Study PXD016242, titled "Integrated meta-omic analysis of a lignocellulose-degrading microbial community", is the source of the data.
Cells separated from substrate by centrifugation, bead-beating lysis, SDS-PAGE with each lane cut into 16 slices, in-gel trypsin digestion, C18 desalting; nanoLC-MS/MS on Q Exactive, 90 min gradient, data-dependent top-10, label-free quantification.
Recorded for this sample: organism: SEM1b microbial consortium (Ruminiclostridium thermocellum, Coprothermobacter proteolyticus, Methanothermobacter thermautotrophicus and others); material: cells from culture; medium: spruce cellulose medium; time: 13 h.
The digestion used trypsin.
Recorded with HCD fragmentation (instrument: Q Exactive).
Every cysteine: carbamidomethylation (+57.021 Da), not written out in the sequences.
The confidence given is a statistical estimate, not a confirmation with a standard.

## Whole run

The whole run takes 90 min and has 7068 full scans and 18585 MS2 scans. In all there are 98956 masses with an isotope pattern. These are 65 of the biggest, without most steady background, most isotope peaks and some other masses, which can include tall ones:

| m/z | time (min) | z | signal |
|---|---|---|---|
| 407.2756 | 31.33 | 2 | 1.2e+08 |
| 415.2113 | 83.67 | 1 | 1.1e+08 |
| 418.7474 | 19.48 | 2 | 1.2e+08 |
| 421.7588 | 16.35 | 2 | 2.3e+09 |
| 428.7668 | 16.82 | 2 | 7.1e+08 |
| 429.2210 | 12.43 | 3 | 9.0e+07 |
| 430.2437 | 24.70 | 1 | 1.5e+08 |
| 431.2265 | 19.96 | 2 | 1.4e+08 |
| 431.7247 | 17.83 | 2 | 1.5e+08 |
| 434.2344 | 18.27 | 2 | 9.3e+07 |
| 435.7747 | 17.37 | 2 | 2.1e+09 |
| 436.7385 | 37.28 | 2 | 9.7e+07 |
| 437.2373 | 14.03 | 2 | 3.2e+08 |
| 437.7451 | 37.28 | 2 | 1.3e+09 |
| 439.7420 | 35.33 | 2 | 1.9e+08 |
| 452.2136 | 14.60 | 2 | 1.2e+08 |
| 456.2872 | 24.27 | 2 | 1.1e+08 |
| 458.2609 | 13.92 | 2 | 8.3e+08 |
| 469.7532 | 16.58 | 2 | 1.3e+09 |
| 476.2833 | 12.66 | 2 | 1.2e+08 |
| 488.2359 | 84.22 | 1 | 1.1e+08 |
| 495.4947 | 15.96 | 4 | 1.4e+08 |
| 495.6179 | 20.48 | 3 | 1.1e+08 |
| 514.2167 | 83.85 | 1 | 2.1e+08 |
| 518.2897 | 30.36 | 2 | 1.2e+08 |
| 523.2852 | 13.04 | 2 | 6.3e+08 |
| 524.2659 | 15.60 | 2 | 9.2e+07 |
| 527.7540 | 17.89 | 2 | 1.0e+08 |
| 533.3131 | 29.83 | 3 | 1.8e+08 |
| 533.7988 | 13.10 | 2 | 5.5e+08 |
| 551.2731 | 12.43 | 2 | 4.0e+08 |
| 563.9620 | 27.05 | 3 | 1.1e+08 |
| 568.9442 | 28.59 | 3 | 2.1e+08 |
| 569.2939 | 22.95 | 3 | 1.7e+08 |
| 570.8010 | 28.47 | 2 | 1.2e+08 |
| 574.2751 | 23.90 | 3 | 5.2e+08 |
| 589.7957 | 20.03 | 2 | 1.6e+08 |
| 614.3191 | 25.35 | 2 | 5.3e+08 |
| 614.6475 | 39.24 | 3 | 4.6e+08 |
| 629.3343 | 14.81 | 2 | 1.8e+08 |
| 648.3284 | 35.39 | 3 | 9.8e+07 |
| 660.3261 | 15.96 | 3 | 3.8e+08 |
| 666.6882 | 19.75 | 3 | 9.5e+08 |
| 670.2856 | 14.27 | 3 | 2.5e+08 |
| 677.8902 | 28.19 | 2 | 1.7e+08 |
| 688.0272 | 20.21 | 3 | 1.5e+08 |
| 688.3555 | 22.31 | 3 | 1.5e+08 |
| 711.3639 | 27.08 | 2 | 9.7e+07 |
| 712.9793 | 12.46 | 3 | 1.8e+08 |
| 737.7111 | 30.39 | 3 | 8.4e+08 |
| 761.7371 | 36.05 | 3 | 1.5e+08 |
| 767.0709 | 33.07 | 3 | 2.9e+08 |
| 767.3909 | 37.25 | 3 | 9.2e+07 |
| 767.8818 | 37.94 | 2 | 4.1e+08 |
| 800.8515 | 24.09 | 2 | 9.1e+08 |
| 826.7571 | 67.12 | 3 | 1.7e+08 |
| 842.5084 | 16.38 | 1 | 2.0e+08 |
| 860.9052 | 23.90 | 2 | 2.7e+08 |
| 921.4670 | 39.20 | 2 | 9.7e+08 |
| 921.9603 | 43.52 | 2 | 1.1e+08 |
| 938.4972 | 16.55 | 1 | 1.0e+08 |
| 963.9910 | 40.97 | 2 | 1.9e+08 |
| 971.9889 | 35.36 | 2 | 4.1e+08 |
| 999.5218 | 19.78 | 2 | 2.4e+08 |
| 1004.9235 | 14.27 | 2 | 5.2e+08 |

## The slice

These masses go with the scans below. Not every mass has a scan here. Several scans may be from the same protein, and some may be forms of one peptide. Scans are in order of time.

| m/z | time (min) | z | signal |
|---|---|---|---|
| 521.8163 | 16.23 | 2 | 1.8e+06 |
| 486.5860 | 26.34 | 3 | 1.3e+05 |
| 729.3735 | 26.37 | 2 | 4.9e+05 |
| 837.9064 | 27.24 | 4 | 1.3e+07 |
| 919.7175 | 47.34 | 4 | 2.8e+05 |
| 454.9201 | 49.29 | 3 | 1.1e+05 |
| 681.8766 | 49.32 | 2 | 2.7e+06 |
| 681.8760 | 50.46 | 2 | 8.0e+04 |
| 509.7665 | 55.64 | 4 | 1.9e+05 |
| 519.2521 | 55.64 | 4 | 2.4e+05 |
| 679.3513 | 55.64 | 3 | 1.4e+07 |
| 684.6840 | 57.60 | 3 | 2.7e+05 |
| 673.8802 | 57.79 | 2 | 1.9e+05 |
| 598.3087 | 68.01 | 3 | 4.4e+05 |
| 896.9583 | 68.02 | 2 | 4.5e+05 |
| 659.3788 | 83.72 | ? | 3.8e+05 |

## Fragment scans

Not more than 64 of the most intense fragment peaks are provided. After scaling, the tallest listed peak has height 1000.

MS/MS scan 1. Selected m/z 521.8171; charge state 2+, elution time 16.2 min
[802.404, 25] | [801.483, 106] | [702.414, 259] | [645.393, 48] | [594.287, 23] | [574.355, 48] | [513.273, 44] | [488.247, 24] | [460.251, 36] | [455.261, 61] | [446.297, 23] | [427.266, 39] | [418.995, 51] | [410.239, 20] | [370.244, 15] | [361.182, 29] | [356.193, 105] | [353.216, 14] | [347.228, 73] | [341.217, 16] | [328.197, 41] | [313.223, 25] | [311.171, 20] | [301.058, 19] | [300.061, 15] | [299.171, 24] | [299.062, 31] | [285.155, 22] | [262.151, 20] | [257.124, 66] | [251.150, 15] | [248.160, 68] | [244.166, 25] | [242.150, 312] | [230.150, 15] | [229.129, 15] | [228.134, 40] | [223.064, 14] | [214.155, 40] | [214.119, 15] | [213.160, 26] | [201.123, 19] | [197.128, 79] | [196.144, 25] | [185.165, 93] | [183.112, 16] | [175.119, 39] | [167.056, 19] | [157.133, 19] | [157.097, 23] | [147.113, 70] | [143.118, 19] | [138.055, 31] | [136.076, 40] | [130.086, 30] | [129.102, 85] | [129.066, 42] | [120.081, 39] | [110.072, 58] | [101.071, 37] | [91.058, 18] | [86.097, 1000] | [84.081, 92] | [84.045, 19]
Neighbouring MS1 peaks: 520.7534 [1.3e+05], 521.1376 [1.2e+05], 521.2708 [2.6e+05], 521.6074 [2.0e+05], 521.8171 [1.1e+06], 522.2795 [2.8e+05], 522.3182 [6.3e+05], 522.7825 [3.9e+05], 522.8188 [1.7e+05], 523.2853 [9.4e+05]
Peak annotations: 84.081 = immonium K-NH3; 86.097 = immonium L/I; 101.071 = a2; 129.066 = b2; 129.102 = y1-H2O; 130.086 = y1-NH3; 147.113 = y1; 157.097 = VG internal; 183.112 = VT-H2O internal; 185.165 = IV-CO internal; 201.123 = VT internal; 213.160 = IV internal; 214.155 = a3; 228.134 = VGA internal; 230.150 = y2-H2O; 242.150 = b3; 248.160 = y2; 257.124 = GAGA internal; 285.155 = VGAG internal; 299.171 = AGAV internal; 313.223 = a4; 341.217 = b4; 347.228 = y3; 446.297 = y4; 574.355 = y6; 645.393 = y7; 702.414 = y8; 801.483 = y9
Candidate peptides:
1) GAIVGAGAVVTK - 99%
From: Galactoside O-acetyltransferase (Cthe_2691, A3DIW1, Acetivibrio thermocellus)

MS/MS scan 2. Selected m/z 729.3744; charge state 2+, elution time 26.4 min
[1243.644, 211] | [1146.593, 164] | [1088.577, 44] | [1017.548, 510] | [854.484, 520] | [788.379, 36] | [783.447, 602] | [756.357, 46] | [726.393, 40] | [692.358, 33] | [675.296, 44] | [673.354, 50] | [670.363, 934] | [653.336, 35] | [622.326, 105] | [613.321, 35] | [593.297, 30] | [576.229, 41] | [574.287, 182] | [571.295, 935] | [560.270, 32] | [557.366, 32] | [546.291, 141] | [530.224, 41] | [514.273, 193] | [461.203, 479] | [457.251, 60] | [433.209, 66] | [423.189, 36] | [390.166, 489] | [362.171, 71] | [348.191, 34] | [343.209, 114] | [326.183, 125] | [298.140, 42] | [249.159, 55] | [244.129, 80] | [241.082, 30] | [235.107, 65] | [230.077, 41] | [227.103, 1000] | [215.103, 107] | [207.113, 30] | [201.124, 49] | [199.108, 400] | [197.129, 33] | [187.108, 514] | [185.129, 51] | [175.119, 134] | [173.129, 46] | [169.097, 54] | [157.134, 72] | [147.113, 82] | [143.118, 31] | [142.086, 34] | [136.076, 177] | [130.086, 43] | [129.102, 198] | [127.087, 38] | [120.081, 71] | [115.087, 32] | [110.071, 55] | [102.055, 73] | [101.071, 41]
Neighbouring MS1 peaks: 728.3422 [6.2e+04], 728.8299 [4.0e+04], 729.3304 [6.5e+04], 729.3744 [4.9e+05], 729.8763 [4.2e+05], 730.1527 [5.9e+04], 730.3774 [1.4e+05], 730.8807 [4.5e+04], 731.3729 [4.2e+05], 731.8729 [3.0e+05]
Peak annotations: 102.055 = immonium E; 136.076 = immonium Y; 157.134 = AI-CO internal; 169.097 = PA internal; 175.119 = y1; 185.129 = AI internal; 187.108 = a2; 197.129 = VP internal; 199.108 = PE-CO internal; 207.113 = YA-CO internal; 215.103 = b2; 227.103 = PE internal; 235.107 = YA internal; 326.183 = y3-NH3; 343.209 = y3; 348.191 = YAI internal; 390.166 = PEY internal; 423.189 = b4-H2O; 457.251 = y4; 461.203 = PEYA internal; 514.273 = y5; 571.295 = y6; 574.287 = PEYAI internal; 613.321 = y12-H2O++; 622.326 = y12++; 653.336 = y7-NH3; 670.363 = y7; 673.354 = PEYAIV internal; 675.296 = b6; 783.447 = y8; 788.379 = b7; 854.484 = y9; 1017.548 = y10; 1146.593 = y11; 1243.644 = y12
Candidate peptides:
1) DVPEYAIVGGNPAR - 99%
From: Galactoside O-acetyltransferase (Cthe_2691, A3DIW1, Acetivibrio thermocellus)

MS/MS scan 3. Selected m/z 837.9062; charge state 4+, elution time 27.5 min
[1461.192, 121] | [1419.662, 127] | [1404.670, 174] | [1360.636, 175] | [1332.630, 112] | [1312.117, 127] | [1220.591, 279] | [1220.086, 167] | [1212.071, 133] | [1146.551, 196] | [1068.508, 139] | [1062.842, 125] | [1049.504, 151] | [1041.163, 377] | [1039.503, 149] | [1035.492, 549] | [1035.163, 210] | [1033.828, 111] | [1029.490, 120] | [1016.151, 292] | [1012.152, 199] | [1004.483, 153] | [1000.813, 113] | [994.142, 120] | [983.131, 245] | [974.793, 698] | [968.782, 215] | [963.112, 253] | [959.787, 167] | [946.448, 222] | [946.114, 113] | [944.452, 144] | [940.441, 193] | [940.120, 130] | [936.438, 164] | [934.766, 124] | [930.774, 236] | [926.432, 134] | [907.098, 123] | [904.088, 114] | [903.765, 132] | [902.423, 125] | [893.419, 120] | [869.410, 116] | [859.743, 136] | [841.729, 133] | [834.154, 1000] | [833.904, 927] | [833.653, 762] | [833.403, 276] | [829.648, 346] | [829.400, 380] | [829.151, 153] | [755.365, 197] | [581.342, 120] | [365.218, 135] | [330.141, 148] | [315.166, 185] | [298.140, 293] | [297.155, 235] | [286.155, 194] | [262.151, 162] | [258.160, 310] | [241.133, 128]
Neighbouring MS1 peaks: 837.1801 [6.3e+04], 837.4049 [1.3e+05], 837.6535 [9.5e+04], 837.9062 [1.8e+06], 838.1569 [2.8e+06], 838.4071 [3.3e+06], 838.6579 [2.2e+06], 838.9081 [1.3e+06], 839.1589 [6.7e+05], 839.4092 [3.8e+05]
Peak annotations: none made
Candidate peptides: unidentified

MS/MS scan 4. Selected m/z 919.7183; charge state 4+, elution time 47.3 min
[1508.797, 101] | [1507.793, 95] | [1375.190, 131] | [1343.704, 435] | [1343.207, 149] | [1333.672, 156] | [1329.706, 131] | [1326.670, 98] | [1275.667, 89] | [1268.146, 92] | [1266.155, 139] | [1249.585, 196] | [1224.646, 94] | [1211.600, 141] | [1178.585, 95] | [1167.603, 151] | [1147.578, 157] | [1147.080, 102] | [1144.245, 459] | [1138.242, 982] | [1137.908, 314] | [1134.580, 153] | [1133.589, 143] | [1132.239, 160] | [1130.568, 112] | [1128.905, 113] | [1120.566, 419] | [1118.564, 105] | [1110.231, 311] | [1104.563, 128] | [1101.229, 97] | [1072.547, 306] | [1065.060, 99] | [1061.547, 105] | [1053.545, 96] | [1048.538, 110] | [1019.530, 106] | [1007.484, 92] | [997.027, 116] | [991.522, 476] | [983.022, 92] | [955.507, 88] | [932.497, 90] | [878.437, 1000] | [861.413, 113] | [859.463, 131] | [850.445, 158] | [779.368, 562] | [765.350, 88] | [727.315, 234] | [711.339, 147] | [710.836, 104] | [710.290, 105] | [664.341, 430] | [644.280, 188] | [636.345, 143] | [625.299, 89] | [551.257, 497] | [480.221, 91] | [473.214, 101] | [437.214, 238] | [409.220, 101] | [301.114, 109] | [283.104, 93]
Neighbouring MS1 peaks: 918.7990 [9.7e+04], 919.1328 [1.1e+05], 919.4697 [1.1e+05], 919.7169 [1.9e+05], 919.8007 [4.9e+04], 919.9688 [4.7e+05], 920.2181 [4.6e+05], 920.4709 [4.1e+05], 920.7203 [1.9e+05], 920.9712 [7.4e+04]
Peak annotations: none made
Candidate peptides: unknown

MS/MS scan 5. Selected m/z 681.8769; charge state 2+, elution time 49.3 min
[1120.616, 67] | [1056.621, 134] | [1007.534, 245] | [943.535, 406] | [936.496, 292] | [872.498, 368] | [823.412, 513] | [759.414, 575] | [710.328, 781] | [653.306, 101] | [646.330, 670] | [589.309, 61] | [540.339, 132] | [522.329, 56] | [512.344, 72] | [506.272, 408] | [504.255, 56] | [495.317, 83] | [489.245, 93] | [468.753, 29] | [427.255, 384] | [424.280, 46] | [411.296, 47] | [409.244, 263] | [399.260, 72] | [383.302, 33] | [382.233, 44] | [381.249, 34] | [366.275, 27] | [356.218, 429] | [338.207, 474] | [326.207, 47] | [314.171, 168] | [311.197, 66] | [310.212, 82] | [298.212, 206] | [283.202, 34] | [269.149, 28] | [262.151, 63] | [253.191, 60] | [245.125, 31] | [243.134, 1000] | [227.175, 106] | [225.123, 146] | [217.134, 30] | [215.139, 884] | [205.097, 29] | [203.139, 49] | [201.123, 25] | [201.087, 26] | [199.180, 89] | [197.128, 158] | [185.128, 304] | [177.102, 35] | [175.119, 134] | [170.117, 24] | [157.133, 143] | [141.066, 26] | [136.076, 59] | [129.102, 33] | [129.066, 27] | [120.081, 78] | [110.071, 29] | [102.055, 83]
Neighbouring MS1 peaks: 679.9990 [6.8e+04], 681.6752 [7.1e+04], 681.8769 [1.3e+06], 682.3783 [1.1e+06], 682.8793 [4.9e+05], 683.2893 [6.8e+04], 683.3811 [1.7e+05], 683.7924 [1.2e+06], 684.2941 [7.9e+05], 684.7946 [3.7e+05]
Peak annotations: 102.055 = a1; 120.081 = immonium F; 157.133 = LA-CO internal; 175.119 = y1; 185.128 = LA internal; 199.180 = LL-CO internal; 215.139 = a2; 225.123 = b2-H2O; 227.175 = LL internal; 243.134 = b2; 245.125 = y2-NH3; 262.151 = y2; 298.212 = LLA internal; 338.207 = b3-H2O; 356.218 = b3; 399.260 = a4; 409.244 = b4-H2O; 411.296 = LLAL internal; 427.255 = b4; 468.753 = y8++; 489.245 = y4-NH3; 506.272 = y4; 512.344 = a5; 522.329 = b5-H2O; 540.339 = b5; 589.309 = y5-CH4SO; 646.330 = y6-CH4SO; 653.306 = y5; 710.328 = y6; 759.414 = y7-CH4SO; 823.412 = y7; 872.498 = y8-CH4SO; 936.496 = y8; 943.535 = y9-CH4SO; 1007.534 = y9; 1056.621 = y10-CH4SO; 1120.616 = y10
Candidate peptides:
1) ELLALLGM[Oxidation]PFSR - 99%
From: Large ribosomal subunit protein uL5 (rplE, L7VVJ5, Thermoclostridium stercorarium)

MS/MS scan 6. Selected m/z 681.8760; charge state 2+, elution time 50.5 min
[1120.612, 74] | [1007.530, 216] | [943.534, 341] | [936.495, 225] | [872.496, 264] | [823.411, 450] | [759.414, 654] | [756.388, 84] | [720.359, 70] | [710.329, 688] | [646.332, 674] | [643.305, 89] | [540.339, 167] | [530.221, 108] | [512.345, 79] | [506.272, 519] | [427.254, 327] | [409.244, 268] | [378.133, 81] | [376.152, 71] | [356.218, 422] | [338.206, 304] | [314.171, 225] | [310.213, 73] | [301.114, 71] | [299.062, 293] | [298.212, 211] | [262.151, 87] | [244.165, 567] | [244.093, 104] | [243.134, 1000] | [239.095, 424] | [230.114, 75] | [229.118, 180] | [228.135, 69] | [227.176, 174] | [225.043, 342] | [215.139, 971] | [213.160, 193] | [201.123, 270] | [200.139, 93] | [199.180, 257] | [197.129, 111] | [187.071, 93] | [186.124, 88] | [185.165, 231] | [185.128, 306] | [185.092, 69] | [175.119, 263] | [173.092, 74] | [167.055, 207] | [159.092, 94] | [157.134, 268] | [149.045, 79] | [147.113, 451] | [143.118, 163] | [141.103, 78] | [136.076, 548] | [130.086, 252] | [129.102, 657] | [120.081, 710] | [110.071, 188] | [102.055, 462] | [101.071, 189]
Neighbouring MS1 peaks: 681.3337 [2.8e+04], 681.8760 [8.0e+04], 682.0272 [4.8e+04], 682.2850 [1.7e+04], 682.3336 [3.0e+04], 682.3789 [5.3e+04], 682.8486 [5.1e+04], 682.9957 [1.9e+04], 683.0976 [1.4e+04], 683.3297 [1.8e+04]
The same precursor as scan 5. Recurring here: scan 5's y1, y2, y4, y6, y7, y8, y9 and y10.
Peak annotations: 102.055 = a1; 120.081 = immonium F; 157.134 = LA-CO internal; 175.119 = y1; 185.128 = LA internal; 199.180 = LL-CO internal; 215.139 = a2; 227.176 = LL internal; 243.134 = b2; 262.151 = y2; 298.212 = LLA internal; 338.206 = b3-H2O; 356.218 = b3; 409.244 = b4-H2O; 427.254 = b4; 506.272 = y4; 512.345 = a5; 540.339 = b5; 646.332 = y6-CH4SO; 710.329 = y6; 759.414 = y7-CH4SO; 823.411 = y7; 872.496 = y8-CH4SO; 936.495 = y8; 943.534 = y9-CH4SO; 1007.530 = y9; 1120.612 = y10
Candidate peptides:
1) ELLALLGM[Oxidation]PFSR - 99%
From: Large ribosomal subunit protein uL5 (rplE, L7VVJ5, Thermoclostridium stercorarium)

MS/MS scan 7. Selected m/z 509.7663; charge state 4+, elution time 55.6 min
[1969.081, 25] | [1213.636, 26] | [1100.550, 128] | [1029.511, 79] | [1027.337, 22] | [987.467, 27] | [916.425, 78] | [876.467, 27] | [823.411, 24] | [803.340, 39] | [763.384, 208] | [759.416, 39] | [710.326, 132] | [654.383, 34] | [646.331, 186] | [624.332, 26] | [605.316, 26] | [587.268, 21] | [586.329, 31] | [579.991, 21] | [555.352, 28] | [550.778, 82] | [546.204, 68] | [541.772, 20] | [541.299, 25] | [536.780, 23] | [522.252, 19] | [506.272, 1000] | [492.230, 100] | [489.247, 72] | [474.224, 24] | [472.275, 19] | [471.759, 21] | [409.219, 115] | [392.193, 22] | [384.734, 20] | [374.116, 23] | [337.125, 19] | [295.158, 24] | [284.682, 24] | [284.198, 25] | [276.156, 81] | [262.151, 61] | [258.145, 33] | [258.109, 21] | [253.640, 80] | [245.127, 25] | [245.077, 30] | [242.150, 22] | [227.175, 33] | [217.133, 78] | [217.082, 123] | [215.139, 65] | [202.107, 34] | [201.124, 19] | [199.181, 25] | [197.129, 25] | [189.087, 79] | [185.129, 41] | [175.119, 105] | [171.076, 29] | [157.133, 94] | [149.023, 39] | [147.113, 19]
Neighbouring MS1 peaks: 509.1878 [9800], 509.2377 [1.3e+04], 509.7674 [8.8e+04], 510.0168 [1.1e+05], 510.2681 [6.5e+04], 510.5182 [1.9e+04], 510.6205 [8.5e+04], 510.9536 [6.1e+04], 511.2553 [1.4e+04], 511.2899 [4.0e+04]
Against scan 5, the neutral mass is about 673.30 Da heavier. Recurring here: scan 5's y1, y2, y4, y6 and y7. Shifted by that mass: scan 5's b2 to 916.425 (b8 here), b3 to 1029.511 (b9 here), b4 to 1100.550 (b10 here), b5 to 1213.636 (b11 here).
Peak annotations: 157.133 = LA-CO internal; 175.119 = y1; 185.129 = LA internal; 189.087 = a2; 199.181 = LL-CO internal; 217.082 = b2; 227.175 = LL internal; 245.077 = DE internal; 245.127 = y2-NH3; 253.640 = y4++; 258.145 = KE internal; 262.151 = y2; 284.198 = LLG internal; 374.116 = DEE internal; 392.193 = y3-NH3; 409.219 = y3; 489.247 = y4-NH3; 506.272 = y4; 541.772 = b10-H2O++; 546.204 = b5; 550.778 = b10++; 646.331 = y6-CH4SO; 710.326 = y6; 759.416 = y7-CH4SO; 803.340 = b7; 823.411 = y7; 916.425 = b8; 1029.511 = b9; 1100.550 = b10; 1213.636 = b11
Candidate peptides:
1) TDEEAKELLALLGM[Oxidation]PFSR - 99%
From: Large ribosomal subunit protein uL5 (rplE, L7VVJ5, Thermoclostridium stercorarium)

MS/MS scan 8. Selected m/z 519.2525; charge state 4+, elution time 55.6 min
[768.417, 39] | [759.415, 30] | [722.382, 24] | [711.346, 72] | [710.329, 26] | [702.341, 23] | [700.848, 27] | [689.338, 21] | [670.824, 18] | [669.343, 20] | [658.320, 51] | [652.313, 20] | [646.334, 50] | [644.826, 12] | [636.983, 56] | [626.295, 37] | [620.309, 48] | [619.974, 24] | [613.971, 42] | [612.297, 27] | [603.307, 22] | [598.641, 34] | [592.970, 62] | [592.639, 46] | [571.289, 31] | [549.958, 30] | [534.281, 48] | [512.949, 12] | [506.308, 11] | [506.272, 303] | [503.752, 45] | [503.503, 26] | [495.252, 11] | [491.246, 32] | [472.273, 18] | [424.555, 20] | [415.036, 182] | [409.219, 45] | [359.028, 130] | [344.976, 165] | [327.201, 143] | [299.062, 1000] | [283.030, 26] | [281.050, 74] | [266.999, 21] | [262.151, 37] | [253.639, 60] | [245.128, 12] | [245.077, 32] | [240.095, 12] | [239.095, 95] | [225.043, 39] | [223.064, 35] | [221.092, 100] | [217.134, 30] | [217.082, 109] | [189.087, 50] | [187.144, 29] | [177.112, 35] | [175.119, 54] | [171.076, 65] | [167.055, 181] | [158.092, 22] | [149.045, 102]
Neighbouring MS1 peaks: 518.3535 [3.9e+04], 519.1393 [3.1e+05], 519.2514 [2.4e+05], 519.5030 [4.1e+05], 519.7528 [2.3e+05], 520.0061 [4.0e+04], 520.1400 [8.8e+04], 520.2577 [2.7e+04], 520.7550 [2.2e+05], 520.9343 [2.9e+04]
Compared with scan 7, the neutral mass is about 37.94 Da heavier. The peaks in common include scan 7's b2, y1, y2, y3, y4, y4++ and y6.
Peak annotations: 158.092 = y1-NH3; 175.119 = y1; 189.087 = a2; 217.082 = b2; 245.128 = y2-NH3; 253.639 = y4++; 262.151 = y2; 409.219 = y3; 506.272 = y4; 619.974 = y16+++; 620.309 = y16+++ isotope; 626.295 = b11++; 646.334 = y6-CH4SO; 658.320 = y17+++; 700.848 = y12++; 702.341 = b13-H2O++; 710.329 = y6; 711.346 = b13++; 759.415 = y7-CH4SO
Candidate peptides:
1) TDEEAKELLALLGM[Oxidation]PFSR plus a calcium ion in place of two protons (+37.947 Da), site not determined - 90%
From: Large ribosomal subunit protein uL5 (rplE, L7VVJ5, Thermoclostridium stercorarium)

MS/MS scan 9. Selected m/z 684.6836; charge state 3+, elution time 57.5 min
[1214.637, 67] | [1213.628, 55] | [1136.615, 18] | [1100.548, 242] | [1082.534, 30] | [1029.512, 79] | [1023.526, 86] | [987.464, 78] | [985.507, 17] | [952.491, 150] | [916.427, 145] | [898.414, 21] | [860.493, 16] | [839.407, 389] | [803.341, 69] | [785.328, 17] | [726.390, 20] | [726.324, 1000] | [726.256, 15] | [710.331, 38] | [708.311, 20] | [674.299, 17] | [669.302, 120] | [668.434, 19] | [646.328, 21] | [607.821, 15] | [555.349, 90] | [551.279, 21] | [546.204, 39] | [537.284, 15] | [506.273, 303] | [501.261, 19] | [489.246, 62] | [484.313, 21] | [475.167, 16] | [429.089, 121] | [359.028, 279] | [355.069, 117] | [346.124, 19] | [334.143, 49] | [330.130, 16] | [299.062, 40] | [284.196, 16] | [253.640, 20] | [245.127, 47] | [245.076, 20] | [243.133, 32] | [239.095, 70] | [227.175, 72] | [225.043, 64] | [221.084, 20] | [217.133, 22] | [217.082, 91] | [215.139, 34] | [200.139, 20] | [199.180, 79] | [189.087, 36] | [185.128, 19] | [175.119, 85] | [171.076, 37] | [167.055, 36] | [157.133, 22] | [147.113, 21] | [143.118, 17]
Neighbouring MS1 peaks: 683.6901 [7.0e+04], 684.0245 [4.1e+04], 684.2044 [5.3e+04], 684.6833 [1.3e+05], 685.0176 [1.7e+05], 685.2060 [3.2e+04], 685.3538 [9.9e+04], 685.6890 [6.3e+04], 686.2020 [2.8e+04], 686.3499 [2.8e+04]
Against scan 7, this peptide measures about 15.99 Da heavier. Shared peaks include that scan's b7, b8, b9, b10, b11, y1, y4 and y4++. Shifted by that mass: that scan's y6 to 726.324, y7 to 839.407.
Peak annotations: 157.133 = LA-CO internal; 175.119 = y1; 185.128 = LA internal; 189.087 = a2; 199.180 = LL-CO internal; 200.139 = AK internal; 215.139 = EL-CO internal; 217.082 = b2; 227.175 = LL internal; 243.133 = EL internal; 245.076 = DE internal; 245.127 = y2-NH3; 253.640 = y4++; 284.196 = LLG internal; 330.130 = EEA internal; 334.143 = LGM[Dioxidation] internal; 346.124 = b3; 475.167 = b4; 484.313 = KELL internal; 489.246 = y4-NH3; 506.273 = y4; 546.204 = b5; 669.302 = y5; 674.299 = b6; 708.311 = y6-H2O; 726.324 = y6; 785.328 = b7-H2O; 803.341 = b7; 839.407 = y7; 898.414 = b8-H2O; 916.427 = b8; 952.491 = y8; 1023.526 = y9; 1029.512 = b9; 1082.534 = b10-H2O; 1100.548 = b10; 1136.615 = y10; 1213.628 = b11; 1214.637 = b11 isotope
Candidate peptides:
1) TDEEAKELLALLGM[Dioxidation]PFSR - 90%
From: Large ribosomal subunit protein uL5 (rplE, L7VVJ5, Thermoclostridium stercorarium)

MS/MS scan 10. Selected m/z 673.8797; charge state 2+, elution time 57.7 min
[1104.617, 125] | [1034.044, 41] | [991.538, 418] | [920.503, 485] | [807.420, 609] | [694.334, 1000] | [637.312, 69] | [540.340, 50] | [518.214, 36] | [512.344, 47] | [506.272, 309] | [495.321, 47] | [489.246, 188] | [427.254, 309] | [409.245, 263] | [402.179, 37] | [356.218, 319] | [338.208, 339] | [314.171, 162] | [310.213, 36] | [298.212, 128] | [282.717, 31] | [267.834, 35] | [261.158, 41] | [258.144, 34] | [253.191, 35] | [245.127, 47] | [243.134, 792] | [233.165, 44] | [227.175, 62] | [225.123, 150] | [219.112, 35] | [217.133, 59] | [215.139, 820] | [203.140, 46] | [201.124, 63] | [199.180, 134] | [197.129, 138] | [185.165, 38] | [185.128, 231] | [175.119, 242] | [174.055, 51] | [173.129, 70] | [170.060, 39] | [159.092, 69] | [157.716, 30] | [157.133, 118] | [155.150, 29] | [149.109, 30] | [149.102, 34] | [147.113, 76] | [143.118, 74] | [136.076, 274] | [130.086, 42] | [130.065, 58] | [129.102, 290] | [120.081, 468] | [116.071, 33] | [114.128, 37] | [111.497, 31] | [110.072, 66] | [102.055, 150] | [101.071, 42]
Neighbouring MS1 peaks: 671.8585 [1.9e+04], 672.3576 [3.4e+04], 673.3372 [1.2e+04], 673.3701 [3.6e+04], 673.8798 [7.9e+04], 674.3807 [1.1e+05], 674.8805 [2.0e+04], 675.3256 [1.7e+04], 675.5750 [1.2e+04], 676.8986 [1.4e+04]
Compared with scan 6, this peptide measures about 15.99 Da lighter. Recurring here: that scan's b2, b3, b4, b5, y1 and y4. Shifted by that mass: that scan's y6 to 694.334, y7 to 807.420, y8 to 920.503, y9 to 991.538, y10 to 1104.617.
Peak annotations: 102.055 = a1; 120.081 = immonium F; 157.133 = LA-CO internal; 175.119 = y1; 185.128 = LA internal; 199.180 = LL-CO internal; 215.139 = a2; 225.123 = b2-H2O; 227.175 = LL internal; 243.134 = b2; 245.127 = y2-NH3; 298.212 = LLA internal; 338.208 = b3-H2O; 356.218 = b3; 409.245 = b4-H2O; 427.254 = b4; 489.246 = y4-NH3; 506.272 = y4; 512.344 = a5; 540.340 = b5; 637.312 = y5; 694.334 = y6; 807.420 = y7; 920.503 = y8; 991.538 = y9; 1104.617 = y10
Candidate peptides:
1) ELLALLGMPFSR - 99%
From: Large ribosomal subunit protein uL5 (rplE, L7VVJ5, Thermoclostridium stercorarium)

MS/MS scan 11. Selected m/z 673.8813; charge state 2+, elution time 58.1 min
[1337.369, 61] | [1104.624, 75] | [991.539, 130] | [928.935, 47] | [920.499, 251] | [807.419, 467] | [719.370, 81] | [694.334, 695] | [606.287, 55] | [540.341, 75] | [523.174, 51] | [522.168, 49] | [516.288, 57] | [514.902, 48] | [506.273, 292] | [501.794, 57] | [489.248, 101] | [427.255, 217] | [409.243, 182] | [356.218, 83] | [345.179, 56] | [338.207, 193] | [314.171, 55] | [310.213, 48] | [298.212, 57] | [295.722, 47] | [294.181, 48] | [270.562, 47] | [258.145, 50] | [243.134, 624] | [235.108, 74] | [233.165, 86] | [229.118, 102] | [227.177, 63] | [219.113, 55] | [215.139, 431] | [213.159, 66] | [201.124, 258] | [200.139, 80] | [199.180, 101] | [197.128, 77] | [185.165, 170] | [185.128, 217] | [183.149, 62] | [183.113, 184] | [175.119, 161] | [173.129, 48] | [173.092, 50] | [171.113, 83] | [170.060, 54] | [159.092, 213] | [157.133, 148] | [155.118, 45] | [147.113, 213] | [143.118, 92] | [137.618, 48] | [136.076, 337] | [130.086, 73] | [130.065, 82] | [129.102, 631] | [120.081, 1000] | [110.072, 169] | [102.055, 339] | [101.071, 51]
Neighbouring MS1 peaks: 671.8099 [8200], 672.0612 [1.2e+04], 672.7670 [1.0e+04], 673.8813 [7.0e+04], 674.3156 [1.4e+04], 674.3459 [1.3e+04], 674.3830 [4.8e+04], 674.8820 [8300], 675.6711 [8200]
The same precursor as scan 10 and at about the same time. The peaks in common include scan 10's b5, y1, y4, y6, y7, y8, y9 and y10.
Peak annotations: 102.055 = a1; 120.081 = immonium F; 143.118 = LG-CO internal; 157.133 = LA-CO internal; 171.113 = LG internal; 175.119 = y1; 185.128 = LA internal; 199.180 = LL-CO internal; 215.139 = a2; 227.177 = LL internal; 235.108 = FS internal; 243.134 = b2; 298.212 = LLA internal; 338.207 = b3-H2O; 356.218 = b3; 409.243 = b4-H2O; 427.255 = b4; 489.248 = y4-NH3; 506.273 = y4; 540.341 = b5; 694.334 = y6; 807.419 = y7; 920.499 = y8; 991.539 = y9; 1104.624 = y10
Candidate peptides:
1) ELLALLGMPFSR - 99%
From: Large ribosomal subunit protein uL5 (rplE, L7VVJ5, Thermoclostridium stercorarium)

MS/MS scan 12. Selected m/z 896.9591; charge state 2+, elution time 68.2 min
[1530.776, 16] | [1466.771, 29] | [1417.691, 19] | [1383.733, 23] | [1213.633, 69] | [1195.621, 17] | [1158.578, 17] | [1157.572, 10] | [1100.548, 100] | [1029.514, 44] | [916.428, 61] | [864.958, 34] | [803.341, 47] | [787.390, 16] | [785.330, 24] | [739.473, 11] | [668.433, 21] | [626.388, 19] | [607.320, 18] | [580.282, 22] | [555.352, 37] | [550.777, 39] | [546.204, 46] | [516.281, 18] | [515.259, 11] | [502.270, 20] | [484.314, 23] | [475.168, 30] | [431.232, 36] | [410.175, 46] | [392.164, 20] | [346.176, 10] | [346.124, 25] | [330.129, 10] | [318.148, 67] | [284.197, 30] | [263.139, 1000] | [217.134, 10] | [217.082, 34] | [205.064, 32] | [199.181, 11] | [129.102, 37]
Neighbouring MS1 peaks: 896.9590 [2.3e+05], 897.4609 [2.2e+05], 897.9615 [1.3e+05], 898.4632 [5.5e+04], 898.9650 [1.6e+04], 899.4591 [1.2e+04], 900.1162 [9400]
Relative to scan 7, this peptide measures about 243.13 Da lighter. Shared peaks include that scan's b2, b5, b7, b8, b9, b10, b10++ and b11. Moved by the same mass: scan 7's y4 to 263.139 (y2 here), y7 to 580.282 (y5 here).
Peak annotations: 205.064 = GM[Oxidation] internal; 217.082 = b2; 263.139 = y2; 284.197 = LLG internal; 318.148 = LGM[Oxidation] internal; 330.129 = EEA internal; 346.124 = b3; 346.176 = y3-CH4SO; 392.164 = y3-H2O; 410.175 = y3; 431.232 = LLGM[Oxidation] internal; 475.168 = b4; 484.314 = KELL internal; 515.259 = b9++; 516.281 = y5-CH4SO; 546.204 = b5; 550.777 = b10++; 580.282 = y5; 607.320 = b11++; 785.330 = b7-H2O; 803.341 = b7; 864.958 = p-CH4SO++; 916.428 = b8; 1029.514 = b9; 1100.548 = b10; 1195.621 = b11-H2O; 1213.633 = b11; 1383.733 = b13; 1466.771 = b14-CH4SO; 1530.776 = b14
Candidate peptides:
1) TDEEAKELLALLGM[Oxidation]PF - 99%
From: Large ribosomal subunit protein uL5 (rplE, L7VVJ5, Thermoclostridium stercorarium)

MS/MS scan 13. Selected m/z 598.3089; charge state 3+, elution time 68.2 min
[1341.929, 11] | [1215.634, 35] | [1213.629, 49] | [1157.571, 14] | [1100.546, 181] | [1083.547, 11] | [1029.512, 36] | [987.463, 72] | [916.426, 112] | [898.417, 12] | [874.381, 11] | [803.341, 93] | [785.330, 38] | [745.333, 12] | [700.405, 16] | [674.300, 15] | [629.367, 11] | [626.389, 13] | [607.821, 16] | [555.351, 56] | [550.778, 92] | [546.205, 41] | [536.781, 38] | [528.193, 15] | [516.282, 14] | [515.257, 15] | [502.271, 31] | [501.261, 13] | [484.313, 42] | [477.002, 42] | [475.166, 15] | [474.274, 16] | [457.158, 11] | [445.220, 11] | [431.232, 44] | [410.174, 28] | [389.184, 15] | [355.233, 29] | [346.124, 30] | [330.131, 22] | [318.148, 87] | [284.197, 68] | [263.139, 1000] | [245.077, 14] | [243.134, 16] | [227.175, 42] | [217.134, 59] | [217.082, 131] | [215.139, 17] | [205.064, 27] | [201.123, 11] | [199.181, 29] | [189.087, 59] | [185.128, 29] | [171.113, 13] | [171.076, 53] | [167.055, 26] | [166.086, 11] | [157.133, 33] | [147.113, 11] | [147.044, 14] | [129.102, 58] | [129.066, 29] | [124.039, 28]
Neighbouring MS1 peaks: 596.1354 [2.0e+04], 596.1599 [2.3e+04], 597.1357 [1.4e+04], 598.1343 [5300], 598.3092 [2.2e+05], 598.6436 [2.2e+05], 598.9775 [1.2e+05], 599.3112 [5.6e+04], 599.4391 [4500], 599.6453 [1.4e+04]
Same neutral mass as scan 12, in a different charge state and at about the same time. Shared peaks include scan 12's b8, b9, b9++, b10, b10++, b11, y2 and y3.
Peak annotations: 157.133 = LA-CO internal; 166.086 = y1; 171.113 = LG internal; 185.128 = LA internal; 189.087 = a2; 199.181 = LL-CO internal; 205.064 = GM[Oxidation] internal; 215.139 = EL-CO internal; 217.082 = b2; 227.175 = LL internal; 243.134 = EL internal; 245.077 = DE internal; 263.139 = y2; 284.197 = LLG internal; 318.148 = LGM[Oxidation] internal; 330.131 = EEA internal; 346.124 = b3; 355.233 = ALLG internal; 410.174 = y3; 431.232 = LLGM[Oxidation] internal; 457.158 = b4-H2O; 475.166 = b4; 484.313 = KELL internal; 515.257 = b9++; 516.282 = y5-CH4SO; 528.193 = b5-H2O; 546.205 = b5; 550.778 = b10++; 629.367 = y6-CH4SO; 674.300 = b6; 700.405 = y7-CH4SO; 785.330 = b7-H2O; 803.341 = b7; 898.417 = b8-H2O; 916.426 = b8; 1029.512 = b9; 1100.546 = b10; 1213.629 = b11
Candidate peptides:
1) TDEEAKELLALLGM[Oxidation]PF - 99%
From: Large ribosomal subunit protein uL5 (rplE, L7VVJ5, Thermoclostridium stercorarium)

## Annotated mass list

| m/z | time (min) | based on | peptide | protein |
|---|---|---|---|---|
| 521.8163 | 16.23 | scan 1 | GAIVGAGAVVTK | Galactoside O-acetyltransferase (A3DIW1) |
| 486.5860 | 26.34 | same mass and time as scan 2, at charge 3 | DVPEYAIVGGNPAR | Galactoside O-acetyltransferase (A3DIW1) |
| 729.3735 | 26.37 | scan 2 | DVPEYAIVGGNPAR | Galactoside O-acetyltransferase (A3DIW1) |
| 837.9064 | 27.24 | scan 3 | unlabelled | - |
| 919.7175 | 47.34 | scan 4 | unlabelled | - |
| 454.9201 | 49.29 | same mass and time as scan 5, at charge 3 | ELLALLGM[Oxidation]PFSR | rplE |
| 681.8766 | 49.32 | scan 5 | ELLALLGM[Oxidation]PFSR | rplE |
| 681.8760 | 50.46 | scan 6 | ELLALLGM[Oxidation]PFSR | rplE |
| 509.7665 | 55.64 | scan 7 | TDEEAKELLALLGM[Oxidation]PFSR | rplE |
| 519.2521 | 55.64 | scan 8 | TDEEAKELLALLGM[Oxidation]PFSR + a calcium ion in place of two protons (+37.947 Da) (site open) | rplE |
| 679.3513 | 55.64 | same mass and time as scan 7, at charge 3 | TDEEAKELLALLGM[Oxidation]PFSR | rplE |
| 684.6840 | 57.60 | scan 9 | TDEEAKELLALLGM[Dioxidation]PFSR | rplE |
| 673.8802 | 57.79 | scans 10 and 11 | ELLALLGMPFSR | rplE |
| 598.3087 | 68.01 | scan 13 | TDEEAKELLALLGM[Oxidation]PF | rplE |
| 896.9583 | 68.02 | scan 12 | TDEEAKELLALLGM[Oxidation]PF | rplE |
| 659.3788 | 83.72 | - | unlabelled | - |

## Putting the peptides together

- Scans 1 and 2: 2 peptides of Galactoside O-acetyltransferase (Cthe_2691, A3DIW1, Acetivibrio thermocellus). These scans cover residues 143-168 of its 178 residues.
- Scans 5, 6, 7, 8, 9, 10, 11, 12 and 13: 3 peptides of Large ribosomal subunit protein uL5 (rplE, L7VVJ5, Thermoclostridium stercorarium). These scans cover residues 162-179 of its 179 residues.